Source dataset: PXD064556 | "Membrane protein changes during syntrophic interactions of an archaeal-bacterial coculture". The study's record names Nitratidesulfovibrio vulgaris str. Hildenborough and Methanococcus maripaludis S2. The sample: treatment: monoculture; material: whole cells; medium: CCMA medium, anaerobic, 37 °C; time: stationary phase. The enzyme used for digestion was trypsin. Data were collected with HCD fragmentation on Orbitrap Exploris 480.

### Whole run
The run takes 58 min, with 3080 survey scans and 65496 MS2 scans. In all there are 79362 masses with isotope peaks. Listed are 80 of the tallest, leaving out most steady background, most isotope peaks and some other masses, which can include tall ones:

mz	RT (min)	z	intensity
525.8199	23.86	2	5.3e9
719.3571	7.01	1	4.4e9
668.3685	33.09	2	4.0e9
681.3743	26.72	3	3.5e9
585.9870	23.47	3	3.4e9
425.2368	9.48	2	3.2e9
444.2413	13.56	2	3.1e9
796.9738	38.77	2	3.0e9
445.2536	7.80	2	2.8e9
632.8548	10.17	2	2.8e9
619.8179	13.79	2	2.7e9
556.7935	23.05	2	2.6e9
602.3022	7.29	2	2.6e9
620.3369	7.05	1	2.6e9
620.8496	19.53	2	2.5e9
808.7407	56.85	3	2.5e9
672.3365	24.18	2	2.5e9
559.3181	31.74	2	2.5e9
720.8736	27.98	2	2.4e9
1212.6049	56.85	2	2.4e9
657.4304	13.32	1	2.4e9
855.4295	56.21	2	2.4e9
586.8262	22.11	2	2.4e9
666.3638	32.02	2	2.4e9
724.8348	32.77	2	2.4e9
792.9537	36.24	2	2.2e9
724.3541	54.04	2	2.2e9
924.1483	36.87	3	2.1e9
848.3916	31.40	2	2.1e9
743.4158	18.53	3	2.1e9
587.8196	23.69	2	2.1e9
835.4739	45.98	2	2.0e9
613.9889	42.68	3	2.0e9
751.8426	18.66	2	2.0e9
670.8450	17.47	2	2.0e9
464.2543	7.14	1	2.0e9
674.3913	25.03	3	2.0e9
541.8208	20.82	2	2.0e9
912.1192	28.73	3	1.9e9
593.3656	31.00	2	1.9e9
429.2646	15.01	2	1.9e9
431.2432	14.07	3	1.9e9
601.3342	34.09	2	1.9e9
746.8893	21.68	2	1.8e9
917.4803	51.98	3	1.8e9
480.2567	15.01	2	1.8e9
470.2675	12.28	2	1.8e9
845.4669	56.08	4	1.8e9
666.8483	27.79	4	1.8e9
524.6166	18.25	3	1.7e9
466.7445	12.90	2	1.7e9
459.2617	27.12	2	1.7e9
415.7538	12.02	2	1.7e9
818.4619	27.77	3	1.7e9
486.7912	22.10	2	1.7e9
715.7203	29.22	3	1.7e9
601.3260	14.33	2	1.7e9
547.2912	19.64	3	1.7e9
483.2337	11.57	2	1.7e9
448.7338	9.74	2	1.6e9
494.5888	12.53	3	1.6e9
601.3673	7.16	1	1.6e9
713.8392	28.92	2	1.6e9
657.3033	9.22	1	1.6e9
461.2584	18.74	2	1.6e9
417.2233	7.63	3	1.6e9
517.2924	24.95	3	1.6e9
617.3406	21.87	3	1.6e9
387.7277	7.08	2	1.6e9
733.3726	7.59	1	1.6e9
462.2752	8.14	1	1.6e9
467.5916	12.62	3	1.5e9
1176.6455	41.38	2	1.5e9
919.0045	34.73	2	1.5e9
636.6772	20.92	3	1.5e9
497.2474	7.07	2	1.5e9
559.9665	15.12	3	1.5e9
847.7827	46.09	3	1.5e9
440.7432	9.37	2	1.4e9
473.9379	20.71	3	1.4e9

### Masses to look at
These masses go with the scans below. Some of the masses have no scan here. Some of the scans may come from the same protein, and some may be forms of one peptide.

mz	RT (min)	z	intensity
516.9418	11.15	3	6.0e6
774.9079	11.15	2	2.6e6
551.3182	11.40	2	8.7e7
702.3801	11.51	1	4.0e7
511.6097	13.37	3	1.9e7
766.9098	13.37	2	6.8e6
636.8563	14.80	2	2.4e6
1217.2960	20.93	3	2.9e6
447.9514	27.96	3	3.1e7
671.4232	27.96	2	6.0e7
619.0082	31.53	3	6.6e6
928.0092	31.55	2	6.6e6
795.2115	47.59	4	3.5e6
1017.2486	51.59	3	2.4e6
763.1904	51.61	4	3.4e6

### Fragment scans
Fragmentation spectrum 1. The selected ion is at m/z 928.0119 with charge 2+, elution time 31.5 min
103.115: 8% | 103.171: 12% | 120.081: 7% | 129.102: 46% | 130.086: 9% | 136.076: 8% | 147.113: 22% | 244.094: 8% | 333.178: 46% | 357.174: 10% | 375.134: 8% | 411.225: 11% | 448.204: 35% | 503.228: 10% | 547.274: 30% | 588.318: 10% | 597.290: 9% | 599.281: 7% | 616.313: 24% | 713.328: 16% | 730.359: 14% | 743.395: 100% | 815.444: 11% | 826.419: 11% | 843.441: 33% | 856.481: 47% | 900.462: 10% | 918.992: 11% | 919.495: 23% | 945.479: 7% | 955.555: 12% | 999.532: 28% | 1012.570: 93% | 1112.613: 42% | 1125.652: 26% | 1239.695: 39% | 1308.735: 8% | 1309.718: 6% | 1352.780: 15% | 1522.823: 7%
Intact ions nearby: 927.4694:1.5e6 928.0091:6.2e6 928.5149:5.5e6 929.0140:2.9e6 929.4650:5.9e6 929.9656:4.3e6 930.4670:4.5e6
Explained peaks: 147.113 (y1+), 333.178 (y3+), 448.204 (y4+), 547.274 (y5+), 743.395 (y7+), 856.481 (y8+), 955.555 (y9+), 1012.570 (y10+), 1125.652 (y11+), 1239.695 (y12+), 1352.780 (y13+), 503.228 (b4+), 616.313 (b5+), 730.359 (b6+), 843.441 (b7+), 900.462 (b8+), 999.532 (b9+), 1112.613 (b10+), 1308.735 (b12+), 1522.823 (b14+), 129.102 (y1-H2O+), 130.086 (y1-NH3+), 599.281 (b5-NH3+), 713.328 (b6-NH3+), 826.419 (b7-NH3+), 588.318 (a5+), 815.444 (a7+), 918.992 (precursor-H2O++), 919.495 (precursor-NH3++), 244.094 (NE internal), 357.174 (NEL internal), 375.134 (MNE internal), 411.225 (PVVD internal), 597.290 (PVVDGE internal)
Possible sequences:
- KMNELNIGVLPVVDGEK - 50%
- KMNELNIGVIPVVDGEK - 50%
The sequence fits with Ile and with Leu.

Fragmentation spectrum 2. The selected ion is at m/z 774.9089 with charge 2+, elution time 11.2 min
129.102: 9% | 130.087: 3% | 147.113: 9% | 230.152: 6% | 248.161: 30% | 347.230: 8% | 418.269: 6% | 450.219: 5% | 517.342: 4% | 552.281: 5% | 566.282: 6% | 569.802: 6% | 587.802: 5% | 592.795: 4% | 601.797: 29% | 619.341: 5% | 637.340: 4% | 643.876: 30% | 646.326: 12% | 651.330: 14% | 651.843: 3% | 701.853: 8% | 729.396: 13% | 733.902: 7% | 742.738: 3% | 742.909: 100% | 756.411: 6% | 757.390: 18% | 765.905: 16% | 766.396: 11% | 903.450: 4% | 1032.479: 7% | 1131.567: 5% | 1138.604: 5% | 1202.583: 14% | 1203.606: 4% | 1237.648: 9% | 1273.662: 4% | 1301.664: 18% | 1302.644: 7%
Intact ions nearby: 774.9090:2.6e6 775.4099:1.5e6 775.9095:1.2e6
Explained peaks: 147.113 (y1+), 248.161 (y2+), 347.230 (y3+), 418.269 (y4+), 517.342 (y5+), 643.876 (y12++), 903.450 (b8+), 1032.479 (b9+), 1131.567 (b10+), 566.282 (b10++), 1202.583 (b11+), 601.797 (b11++), 1301.664 (b12+), 651.330 (b12++), 701.853 (b13++), 129.102 (y1-H2O+), 130.087 (y1-NH3+), 230.152 (y2-H2O+), 592.795 (b11-H2O++), 1273.662 (a12+), 742.909 (precursor-CH4SO++), 765.905 (precursor-H2O++), 766.396 (precursor-NH3++)
Possible sequences:
- M[Oxidation]DGKLRADEVAVTK - 99%

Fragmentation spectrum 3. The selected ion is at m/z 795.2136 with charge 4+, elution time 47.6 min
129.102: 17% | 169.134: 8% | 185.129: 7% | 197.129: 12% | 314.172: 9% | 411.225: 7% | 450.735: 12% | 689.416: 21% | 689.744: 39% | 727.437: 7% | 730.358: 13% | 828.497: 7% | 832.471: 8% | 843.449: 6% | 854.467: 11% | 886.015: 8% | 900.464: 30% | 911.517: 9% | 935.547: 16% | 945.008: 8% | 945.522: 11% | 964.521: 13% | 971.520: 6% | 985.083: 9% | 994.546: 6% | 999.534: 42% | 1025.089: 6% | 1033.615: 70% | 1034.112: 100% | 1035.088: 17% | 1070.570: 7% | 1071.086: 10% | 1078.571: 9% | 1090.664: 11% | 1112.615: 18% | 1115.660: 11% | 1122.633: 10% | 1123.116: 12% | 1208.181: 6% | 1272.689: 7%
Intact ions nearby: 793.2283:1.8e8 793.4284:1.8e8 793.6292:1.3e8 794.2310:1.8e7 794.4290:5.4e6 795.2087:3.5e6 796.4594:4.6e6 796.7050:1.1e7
Explained peaks: 832.471 (y7+), 1115.660 (y10+), 828.497 (y15++), 886.015 (y16++), 935.547 (y17++), 985.083 (y18++), 1033.615 (y19++), 689.416 (y19+++), 730.358 (b6+), 843.449 (b7+), 900.464 (b8+), 450.735 (b8++), 999.534 (b9+), 1112.615 (b10+), 129.102 (y1-H2O+), 1025.089 (y19-NH3++), 169.134 (PV-CO internal), 197.129 (PV internal), 314.172 (VVD internal), 411.225 (PVVD internal), 1034.112 (y19++ isotope)
Possible sequences:
- KMNELNIGVLPVVDGEKLIGLITEKDIVK - 45%
- KMNELNIGVIPVVDGEKLIGLLTEKDIVK - 45%
The sequence fits with Ile and with Leu.

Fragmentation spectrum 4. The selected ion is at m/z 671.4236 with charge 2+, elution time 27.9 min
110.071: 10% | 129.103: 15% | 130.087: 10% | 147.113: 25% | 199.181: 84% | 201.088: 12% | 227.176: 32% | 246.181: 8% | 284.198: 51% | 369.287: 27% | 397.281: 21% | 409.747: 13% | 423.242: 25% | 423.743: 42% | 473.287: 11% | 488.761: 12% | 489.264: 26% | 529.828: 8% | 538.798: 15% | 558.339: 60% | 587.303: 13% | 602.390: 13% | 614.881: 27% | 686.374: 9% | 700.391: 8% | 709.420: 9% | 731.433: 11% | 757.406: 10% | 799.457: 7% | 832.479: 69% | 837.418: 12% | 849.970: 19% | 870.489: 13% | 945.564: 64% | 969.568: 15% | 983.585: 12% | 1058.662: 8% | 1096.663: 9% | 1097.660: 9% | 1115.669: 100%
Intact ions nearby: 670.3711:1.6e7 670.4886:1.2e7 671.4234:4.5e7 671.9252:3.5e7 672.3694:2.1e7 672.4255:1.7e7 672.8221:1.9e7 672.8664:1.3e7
Explained peaks: 147.113 (y1+), 246.181 (y2+), 602.390 (y5+), 731.433 (y6+), 832.479 (y7+), 945.564 (y8+), 473.287 (y8++), 529.828 (y9++), 1115.669 (y10+), 558.339 (y10++), 614.881 (y11++), 227.176 (b2+), 284.198 (b3+), 397.281 (b4+), 983.585 (b9+), 1096.663 (b10+), 129.103 (y1-H2O+), 130.087 (y1-NH3+), 1097.660 (y10-H2O+), 199.181 (a2+), 369.287 (a4+)
Possible sequences:
- LIGLITEKDIVK - 50%
- LIGLLTEKDIVK - 50%
The sequence fits with Ile and with Leu.

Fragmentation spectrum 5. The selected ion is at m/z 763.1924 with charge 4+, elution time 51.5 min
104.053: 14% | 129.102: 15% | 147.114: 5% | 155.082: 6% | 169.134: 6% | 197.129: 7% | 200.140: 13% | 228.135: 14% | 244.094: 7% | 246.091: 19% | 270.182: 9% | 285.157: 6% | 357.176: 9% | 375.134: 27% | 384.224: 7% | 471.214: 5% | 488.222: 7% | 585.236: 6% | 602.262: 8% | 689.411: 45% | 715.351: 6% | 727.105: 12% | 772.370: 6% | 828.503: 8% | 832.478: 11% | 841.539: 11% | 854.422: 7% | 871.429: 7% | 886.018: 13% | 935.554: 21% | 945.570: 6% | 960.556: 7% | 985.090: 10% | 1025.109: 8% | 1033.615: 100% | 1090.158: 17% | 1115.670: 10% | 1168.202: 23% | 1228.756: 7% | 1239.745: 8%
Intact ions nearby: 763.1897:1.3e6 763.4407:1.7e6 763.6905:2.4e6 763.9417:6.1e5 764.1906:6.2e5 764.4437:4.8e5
Explained peaks: 147.114 (y1+), 832.478 (y7+), 945.570 (y8+), 1115.670 (y10+), 1228.756 (y11+), 828.503 (y15++), 886.018 (y16++), 935.554 (y17++), 985.090 (y18++), 1033.615 (y19++), 689.411 (y19+++), 1090.158 (y20++), 727.105 (y20+++), 1168.202 (y22++), 246.091 (b2+), 375.134 (b3+), 488.222 (b4+), 602.262 (b5+), 715.351 (b6+), 772.370 (b7+), 871.429 (b8+), 129.102 (y1-H2O+), 1025.109 (y19-NH3++), 585.236 (b5-NH3+), 854.422 (b8-NH3+), 169.134 (PV-CO internal), 197.129 (PV internal), 200.140 (LN-CO internal), 228.135 (LN internal), 244.094 (NE internal), 270.182 (IGV internal), 285.157 (NIG internal), 357.176 (NEL internal), 384.224 (NIGV internal), 104.053 (immonium M)
Possible sequences:
- MNELNIGVLPVVDGEKLIGLITEKDIVK - 50%
- MNELNIGVIPVVDGEKLIGLLTEKDIVK - 50%
The sequence fits with Ile and with Leu.

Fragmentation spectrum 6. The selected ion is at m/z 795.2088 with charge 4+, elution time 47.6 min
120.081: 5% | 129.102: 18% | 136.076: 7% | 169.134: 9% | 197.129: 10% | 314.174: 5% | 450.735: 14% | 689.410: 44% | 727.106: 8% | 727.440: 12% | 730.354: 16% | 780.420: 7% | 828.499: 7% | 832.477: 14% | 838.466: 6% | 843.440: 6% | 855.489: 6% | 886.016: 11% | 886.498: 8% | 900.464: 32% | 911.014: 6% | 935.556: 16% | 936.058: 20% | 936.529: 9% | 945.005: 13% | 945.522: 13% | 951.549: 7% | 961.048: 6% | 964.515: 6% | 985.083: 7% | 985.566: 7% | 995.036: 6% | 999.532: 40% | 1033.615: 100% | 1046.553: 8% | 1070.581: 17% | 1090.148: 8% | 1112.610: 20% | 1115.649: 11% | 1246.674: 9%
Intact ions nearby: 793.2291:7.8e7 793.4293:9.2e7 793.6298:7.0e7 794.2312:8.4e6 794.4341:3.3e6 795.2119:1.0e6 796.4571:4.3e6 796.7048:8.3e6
Explained peaks: 832.477 (y7+), 828.499 (y15++), 886.016 (y16++), 935.556 (y17++), 985.083 (y18++), 1033.615 (y19++), 689.410 (y19+++), 1090.148 (y20++), 727.106 (y20+++), 730.354 (b6+), 843.440 (b7+), 900.464 (b8+), 450.735 (b8++), 999.532 (b9+), 1112.610 (b10+), 129.102 (y1-H2O+), 169.134 (PV-CO internal), 197.129 (PV internal), 314.174 (VVD internal), 727.440 (y20+++ isotope), 936.058 (y17++ isotope)
Possible sequences:
- KMNELNIGVLPVVDGEKLIGLITEKDIVK - 45%
- KMNELNIGVIPVVDGEKLIGLLTEKDIVK - 45%
The sequence fits with Ile and with Leu.

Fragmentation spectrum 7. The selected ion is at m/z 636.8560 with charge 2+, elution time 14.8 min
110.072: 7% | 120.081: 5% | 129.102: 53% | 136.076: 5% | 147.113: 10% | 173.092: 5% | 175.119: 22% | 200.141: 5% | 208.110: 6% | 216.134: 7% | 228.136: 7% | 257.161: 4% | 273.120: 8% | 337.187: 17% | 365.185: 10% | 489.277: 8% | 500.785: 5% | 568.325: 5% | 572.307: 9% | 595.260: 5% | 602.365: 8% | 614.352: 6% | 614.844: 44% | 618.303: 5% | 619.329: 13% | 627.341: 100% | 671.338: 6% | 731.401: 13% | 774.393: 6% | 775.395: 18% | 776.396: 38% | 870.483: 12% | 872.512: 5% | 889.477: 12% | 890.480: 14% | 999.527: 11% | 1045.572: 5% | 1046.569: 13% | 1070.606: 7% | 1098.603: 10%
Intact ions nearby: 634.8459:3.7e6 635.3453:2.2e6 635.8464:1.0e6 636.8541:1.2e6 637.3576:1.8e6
Explained peaks: 175.119 (y1+), 489.277 (y4+), 602.365 (y5+), 731.401 (y6+), 273.120 (b3+), 671.338 (b6+), 999.527 (b9+), 1098.603 (b10+), 257.161 (y2-NH3+), 870.483 (y7-NH3+)
Possible sequences:
- TGNIREITNVR - 99%

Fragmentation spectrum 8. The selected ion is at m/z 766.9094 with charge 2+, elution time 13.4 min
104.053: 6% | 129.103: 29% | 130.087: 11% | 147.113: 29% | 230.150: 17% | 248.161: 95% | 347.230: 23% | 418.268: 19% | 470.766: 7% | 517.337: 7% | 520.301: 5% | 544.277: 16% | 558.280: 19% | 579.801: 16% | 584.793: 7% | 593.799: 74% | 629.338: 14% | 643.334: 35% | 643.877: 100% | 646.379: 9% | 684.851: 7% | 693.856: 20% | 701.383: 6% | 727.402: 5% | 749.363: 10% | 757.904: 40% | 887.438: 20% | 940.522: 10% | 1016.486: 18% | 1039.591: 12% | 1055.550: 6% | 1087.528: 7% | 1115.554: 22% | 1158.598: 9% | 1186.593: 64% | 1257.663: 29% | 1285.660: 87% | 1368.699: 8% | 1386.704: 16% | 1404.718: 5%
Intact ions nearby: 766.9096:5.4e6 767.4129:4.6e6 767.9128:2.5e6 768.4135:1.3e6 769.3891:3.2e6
Compared with scan 2, the neutral mass is about 16.00 Da lighter. The peaks in common include that scan's y1+, y2+, y3+, y4+, y5+ and y12++. Moved by the same mass, divided by the ion's charge: scan 2's b8+ to 887.438, b9+ to 1016.486, b10+ to 1115.554, b10++ to 558.280, b11+ to 1186.593.
Explained peaks: 147.113 (y1+), 248.161 (y2+), 347.230 (y3+), 418.268 (y4+), 517.337 (y5+), 646.379 (y6+), 643.877 (y12++), 701.383 (b6+), 887.438 (b8+), 1016.486 (b9+), 1115.554 (b10+), 558.280 (b10++), 1186.593 (b11+), 593.799 (b11++), 1285.660 (b12+), 643.334 (b12++), 1386.704 (b13+), 693.856 (b13++), 129.103 (y1-H2O+), 130.087 (y1-NH3+), 230.150 (y2-H2O+), 584.793 (b11-H2O++), 1368.699 (b13-H2O+), 684.851 (b13-H2O++), 1158.598 (a11+), 1257.663 (a12+), 757.904 (precursor-H2O++), 104.053 (immonium M)
Possible sequences:
- MDGKLRADEVAVTK - 99%

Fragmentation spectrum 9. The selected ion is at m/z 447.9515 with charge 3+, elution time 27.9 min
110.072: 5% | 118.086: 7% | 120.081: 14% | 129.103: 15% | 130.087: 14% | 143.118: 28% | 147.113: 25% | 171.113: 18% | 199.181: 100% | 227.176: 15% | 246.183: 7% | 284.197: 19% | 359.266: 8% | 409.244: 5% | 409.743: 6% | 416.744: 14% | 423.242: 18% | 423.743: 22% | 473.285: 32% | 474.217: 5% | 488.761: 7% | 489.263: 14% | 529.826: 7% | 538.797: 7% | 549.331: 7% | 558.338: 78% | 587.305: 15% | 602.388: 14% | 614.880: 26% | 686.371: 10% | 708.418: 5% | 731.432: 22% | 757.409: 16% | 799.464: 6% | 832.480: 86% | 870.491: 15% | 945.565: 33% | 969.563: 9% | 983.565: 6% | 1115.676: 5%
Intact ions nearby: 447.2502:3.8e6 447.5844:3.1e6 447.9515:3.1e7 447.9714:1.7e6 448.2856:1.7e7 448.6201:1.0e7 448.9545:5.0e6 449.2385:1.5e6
Explained peaks: 147.113 (y1+), 246.183 (y2+), 359.266 (y3+), 602.388 (y5+), 731.432 (y6+), 832.480 (y7+), 416.744 (y7++), 945.565 (y8+), 473.285 (y8++), 529.826 (y9++), 1115.676 (y10+), 558.338 (y10++), 614.880 (y11++), 227.176 (b2+), 284.197 (b3+), 129.103 (y1-H2O+), 130.087 (y1-NH3+), 549.331 (y10-H2O++), 199.181 (a2+), 143.118 (IG-CO internal), 171.113 (IG internal), 474.217 (TEKD internal)
Possible sequences:
- LIGLITEKDIVK - 50%
- LIGLLTEKDIVK - 50%
The sequence fits with Ile and with Leu.

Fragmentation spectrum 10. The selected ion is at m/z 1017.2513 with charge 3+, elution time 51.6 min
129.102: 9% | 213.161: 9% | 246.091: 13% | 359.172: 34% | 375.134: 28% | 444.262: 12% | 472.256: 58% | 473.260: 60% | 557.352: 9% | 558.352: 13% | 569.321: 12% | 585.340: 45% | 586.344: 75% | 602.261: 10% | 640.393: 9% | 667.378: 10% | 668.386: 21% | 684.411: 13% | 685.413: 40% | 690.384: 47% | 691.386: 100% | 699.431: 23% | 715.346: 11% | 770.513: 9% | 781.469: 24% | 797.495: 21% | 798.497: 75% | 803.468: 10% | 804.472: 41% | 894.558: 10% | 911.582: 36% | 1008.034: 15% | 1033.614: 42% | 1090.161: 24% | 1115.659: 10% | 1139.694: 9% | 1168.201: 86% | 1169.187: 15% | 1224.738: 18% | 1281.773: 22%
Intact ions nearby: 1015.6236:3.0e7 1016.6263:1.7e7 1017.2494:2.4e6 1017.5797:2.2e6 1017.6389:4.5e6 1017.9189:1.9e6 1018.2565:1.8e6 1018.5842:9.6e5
Explained peaks: 1115.659 (y10+), 1033.614 (y19++), 1090.161 (y20++), 1139.694 (y21++), 1168.201 (y22++), 1224.738 (y23++), 1281.773 (y24++), 246.091 (b2+), 375.134 (b3+), 602.261 (b5+), 715.346 (b6+), 129.102 (y1-H2O+)
Possible sequences:
- MNELNIGVLPVVDGEKLIGLITEKDIVK - 45%
- MNELNIGVIPVVDGEKLIGLLTEKDIVK - 45%
The sequence fits with Ile and with Leu.

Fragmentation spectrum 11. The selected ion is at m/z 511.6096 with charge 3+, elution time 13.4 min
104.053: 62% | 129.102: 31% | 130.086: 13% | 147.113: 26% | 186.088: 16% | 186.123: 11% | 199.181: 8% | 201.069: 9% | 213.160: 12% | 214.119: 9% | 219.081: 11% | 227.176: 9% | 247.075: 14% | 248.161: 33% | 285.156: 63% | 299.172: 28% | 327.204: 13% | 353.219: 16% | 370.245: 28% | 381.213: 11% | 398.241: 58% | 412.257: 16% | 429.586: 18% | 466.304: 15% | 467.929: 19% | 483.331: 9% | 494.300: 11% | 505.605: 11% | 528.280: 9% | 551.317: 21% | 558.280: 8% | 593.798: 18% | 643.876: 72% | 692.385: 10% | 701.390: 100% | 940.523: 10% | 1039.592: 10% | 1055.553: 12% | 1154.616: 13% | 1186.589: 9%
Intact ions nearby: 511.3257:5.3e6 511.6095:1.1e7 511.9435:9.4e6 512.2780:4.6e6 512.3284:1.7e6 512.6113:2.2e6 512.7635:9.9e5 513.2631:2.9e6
Same neutral mass as scan 8, at another charge and at about the same time. Recurring here: scan 8's b10++, b11+, b11++, y1+, y2+ and y12++.
Explained peaks: 147.113 (y1+), 248.161 (y2+), 551.317 (y10++), 643.876 (y12++), 429.586 (y12+++), 467.929 (y13+++), 247.075 (b2+), 558.280 (b10++), 1186.589 (b11+), 593.798 (b11++), 129.102 (y1-H2O+), 130.086 (y1-NH3+), 692.385 (y13-H2O++), 219.081 (a2+), 505.605 (precursor-H2O+++), 186.123 (GK internal), 104.053 (immonium M)
Possible sequences:
- MDGKLRADEVAVTK - 98%

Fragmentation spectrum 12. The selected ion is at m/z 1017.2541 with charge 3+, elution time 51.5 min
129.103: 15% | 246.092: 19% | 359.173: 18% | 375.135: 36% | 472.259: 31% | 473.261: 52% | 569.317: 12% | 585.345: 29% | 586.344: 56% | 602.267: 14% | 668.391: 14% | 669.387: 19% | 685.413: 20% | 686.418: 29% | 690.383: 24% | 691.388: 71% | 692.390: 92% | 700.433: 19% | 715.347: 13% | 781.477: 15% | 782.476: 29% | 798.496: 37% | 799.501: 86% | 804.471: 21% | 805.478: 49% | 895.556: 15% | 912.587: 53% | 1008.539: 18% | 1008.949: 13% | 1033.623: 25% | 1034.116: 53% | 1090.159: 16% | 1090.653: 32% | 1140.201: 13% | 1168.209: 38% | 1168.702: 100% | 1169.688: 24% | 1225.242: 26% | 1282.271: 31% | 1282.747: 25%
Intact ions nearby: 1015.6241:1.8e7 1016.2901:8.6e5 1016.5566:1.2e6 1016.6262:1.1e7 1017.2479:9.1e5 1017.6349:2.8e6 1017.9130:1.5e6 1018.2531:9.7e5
Explained peaks: 1033.623 (y19++), 1090.159 (y20++), 1168.209 (y22++), 246.092 (b2+), 375.135 (b3+), 602.267 (b5+), 715.347 (b6+), 129.103 (y1-H2O+), 1034.116 (y19++ isotope), 1090.653 (y20++ isotope), 1168.702 (y22++ isotope)
Possible sequences:
- MNELNIGVLPVVDGEKLIGLITEKDIVK - 30%
- MNELNIGVIPVVDGEKLIGLLTEKDIVK - 30%
The sequence fits with Ile and with Leu.

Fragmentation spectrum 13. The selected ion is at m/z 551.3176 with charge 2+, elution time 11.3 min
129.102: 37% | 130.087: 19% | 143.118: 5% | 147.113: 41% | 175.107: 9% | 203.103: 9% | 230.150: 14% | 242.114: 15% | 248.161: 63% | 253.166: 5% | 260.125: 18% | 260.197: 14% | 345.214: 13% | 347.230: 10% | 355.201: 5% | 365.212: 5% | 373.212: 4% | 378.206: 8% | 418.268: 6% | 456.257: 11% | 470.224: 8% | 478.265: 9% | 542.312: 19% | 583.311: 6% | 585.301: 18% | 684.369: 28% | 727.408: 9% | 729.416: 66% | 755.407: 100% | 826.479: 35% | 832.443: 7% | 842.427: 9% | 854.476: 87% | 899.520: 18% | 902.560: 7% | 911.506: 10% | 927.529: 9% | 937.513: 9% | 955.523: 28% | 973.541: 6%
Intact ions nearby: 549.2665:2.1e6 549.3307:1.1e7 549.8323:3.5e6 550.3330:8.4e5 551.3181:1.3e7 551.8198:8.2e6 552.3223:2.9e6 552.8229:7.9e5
Against scan 8, the neutral mass is about 431.18 Da lighter. Recurring here: scan 8's y1+, y2+, y3+ and y4+. Moved by the same mass, divided by the ion's charge: scan 8's b8+ to 456.257 (b4+ here), b9+ to 585.301 (b5+ here), b10+ to 684.369 (b6+ here), b11+ to 755.407 (b7+ here), b11++ to 378.206 (b7++ here).
Explained peaks: 147.113 (y1+), 248.161 (y2+), 347.230 (y3+), 418.268 (y4+), 832.443 (y8+), 456.257 (b4+), 585.301 (b5+), 684.369 (b6+), 755.407 (b7+), 378.206 (b7++), 854.476 (b8+), 955.523 (b9+), 478.265 (b9++), 129.102 (y1-H2O+), 130.087 (y1-NH3+), 230.150 (y2-H2O+), 253.166 (b2-NH3+), 937.513 (b9-H2O+), 727.408 (a7+), 826.479 (a8+), 927.529 (a9+), 542.312 (precursor-H2O++)
Possible sequences:
- LRADEVAVTK - 99%

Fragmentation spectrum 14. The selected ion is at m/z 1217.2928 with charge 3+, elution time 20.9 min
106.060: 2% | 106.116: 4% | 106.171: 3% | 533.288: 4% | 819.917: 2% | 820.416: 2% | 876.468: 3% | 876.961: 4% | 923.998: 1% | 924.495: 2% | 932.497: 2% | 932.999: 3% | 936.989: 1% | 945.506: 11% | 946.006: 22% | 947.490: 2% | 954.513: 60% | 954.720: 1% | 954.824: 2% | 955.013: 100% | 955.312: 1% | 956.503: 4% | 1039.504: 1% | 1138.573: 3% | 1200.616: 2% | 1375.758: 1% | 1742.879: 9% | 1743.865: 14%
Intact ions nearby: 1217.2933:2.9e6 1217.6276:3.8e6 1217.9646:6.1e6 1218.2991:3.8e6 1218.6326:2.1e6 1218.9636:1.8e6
Explained peaks: no ion series assigned
Possible sequences: unassigned

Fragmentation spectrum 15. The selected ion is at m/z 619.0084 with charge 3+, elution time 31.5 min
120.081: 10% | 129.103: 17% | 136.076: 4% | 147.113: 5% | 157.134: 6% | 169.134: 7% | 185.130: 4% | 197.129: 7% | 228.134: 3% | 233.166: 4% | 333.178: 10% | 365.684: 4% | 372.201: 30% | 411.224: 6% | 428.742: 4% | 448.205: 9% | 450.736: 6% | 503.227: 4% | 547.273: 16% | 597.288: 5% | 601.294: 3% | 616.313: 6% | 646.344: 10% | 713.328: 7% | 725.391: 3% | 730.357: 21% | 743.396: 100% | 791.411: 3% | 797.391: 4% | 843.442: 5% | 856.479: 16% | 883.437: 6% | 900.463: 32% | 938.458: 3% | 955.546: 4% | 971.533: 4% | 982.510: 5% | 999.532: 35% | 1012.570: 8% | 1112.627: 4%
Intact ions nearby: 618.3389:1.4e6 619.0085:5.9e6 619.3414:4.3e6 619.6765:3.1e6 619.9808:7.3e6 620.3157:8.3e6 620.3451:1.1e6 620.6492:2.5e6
Explained peaks: 147.113 (y1+), 333.178 (y3+), 448.205 (y4+), 547.273 (y5+), 646.344 (y6+), 743.396 (y7+), 372.201 (y7++), 856.479 (y8+), 428.742 (y8++), 955.546 (y9+), 1012.570 (y10+), 503.227 (b4+), 616.313 (b5+), 730.357 (b6+), 365.684 (b6++), 843.442 (b7+), 900.463 (b8+), 450.736 (b8++), 999.532 (b9+), 1112.627 (b10+), 129.103 (y1-H2O+), 725.391 (y7-H2O+), 713.328 (b6-NH3+), 883.437 (b8-NH3+), 982.510 (b9-NH3+), 971.533 (a9+), 169.134 (PV-CO internal), 197.129 (PV internal), 228.134 (LN internal), 411.224 (PVVD internal), 597.288 (PVVDGE internal)
Possible sequences:
- KMNELNIGVLPVVDGEK - 50%
- KMNELNIGVIPVVDGEK - 50%
The sequence fits with Ile and with Leu.

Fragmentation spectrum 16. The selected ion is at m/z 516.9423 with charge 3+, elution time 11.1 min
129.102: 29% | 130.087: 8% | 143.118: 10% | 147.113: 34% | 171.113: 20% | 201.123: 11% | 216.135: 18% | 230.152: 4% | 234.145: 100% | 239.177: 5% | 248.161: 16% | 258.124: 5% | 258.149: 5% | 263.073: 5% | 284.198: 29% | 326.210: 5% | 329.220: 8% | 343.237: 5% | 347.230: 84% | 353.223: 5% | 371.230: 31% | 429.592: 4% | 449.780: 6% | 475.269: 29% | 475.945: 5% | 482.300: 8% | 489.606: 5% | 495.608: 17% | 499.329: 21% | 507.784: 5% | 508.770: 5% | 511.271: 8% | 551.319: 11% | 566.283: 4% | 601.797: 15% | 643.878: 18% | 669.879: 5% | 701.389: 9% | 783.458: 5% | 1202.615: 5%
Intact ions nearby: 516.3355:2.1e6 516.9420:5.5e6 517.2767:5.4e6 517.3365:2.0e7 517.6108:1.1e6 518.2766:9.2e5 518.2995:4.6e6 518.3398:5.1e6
The same neutral mass as scan 2, in a different charge state and at about the same time. Recurring here: scan 2's b10++, b11++, y1+, y2+, y3+ and y12++.
Explained peaks: 147.113 (y1+), 248.161 (y2+), 347.230 (y3+), 551.319 (y10++), 643.878 (y12++), 701.389 (y13++), 263.073 (b2+), 566.283 (b10++), 601.797 (b11++), 129.102 (y1-H2O+), 130.087 (y1-NH3+), 230.152 (y2-H2O+), 329.220 (y3-H2O+), 201.123 (y4-NH3++), 499.329 (y5-H2O+), 495.608 (precursor-CH4SO+++), 511.271 (precursor-NH3+++), 143.118 (VA-CO internal), 171.113 (VA internal), 371.230 (VAVT internal)
Possible sequences:
- M[Oxidation]DGKLRADEVAVTK - 99%

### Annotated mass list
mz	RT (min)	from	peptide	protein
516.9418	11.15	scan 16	M[Oxidation]DGKLRADEVAVTK	thi4
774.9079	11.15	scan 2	M[Oxidation]DGKLRADEVAVTK	thi4
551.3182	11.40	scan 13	LRADEVAVTK	thi4
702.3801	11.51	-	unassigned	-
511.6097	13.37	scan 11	MDGKLRADEVAVTK	thi4
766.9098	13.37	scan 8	MDGKLRADEVAVTK	thi4
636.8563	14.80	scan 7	TGNIREITNVR	CBS domain (Q6LXU5)
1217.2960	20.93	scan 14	unassigned	-
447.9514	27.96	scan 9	LIGLITEKDIVK (I or L uncertain)	CBS domain (Q6LXU5)
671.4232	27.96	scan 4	LIGLITEKDIVK (I or L uncertain)	CBS domain (Q6LXU5)
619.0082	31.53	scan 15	KMNELNIGVLPVVDGEK (I or L uncertain)	CBS domain (Q6LXU5)
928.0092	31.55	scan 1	KMNELNIGVLPVVDGEK (I or L uncertain)	CBS domain (Q6LXU5)
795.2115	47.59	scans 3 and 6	KMNELNIGVLPVVDGEKLIGLITEKDIVK (I or L uncertain)	CBS domain (Q6LXU5)
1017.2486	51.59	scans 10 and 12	MNELNIGVLPVVDGEKLIGLITEKDIVK (I or L uncertain)	CBS domain (Q6LXU5)
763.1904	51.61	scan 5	MNELNIGVLPVVDGEKLIGLITEKDIVK (I or L uncertain)	CBS domain (Q6LXU5)

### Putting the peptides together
- Scans 1, 3, 4, 5, 6, 7, 9, 10 and 15: 5 peptides of CBS domain (MMP1252, Q6LXU5). These scans cover residues 212-222 and 246-274 of its 279 residues. Scan 12 may belong here too.
- Scans 2, 8, 11, 13 and 16: 2 peptides of Thiamine thiazole synthase (thi4, Q6LXJ8). These scans cover residues 1-14 of its 262 residues.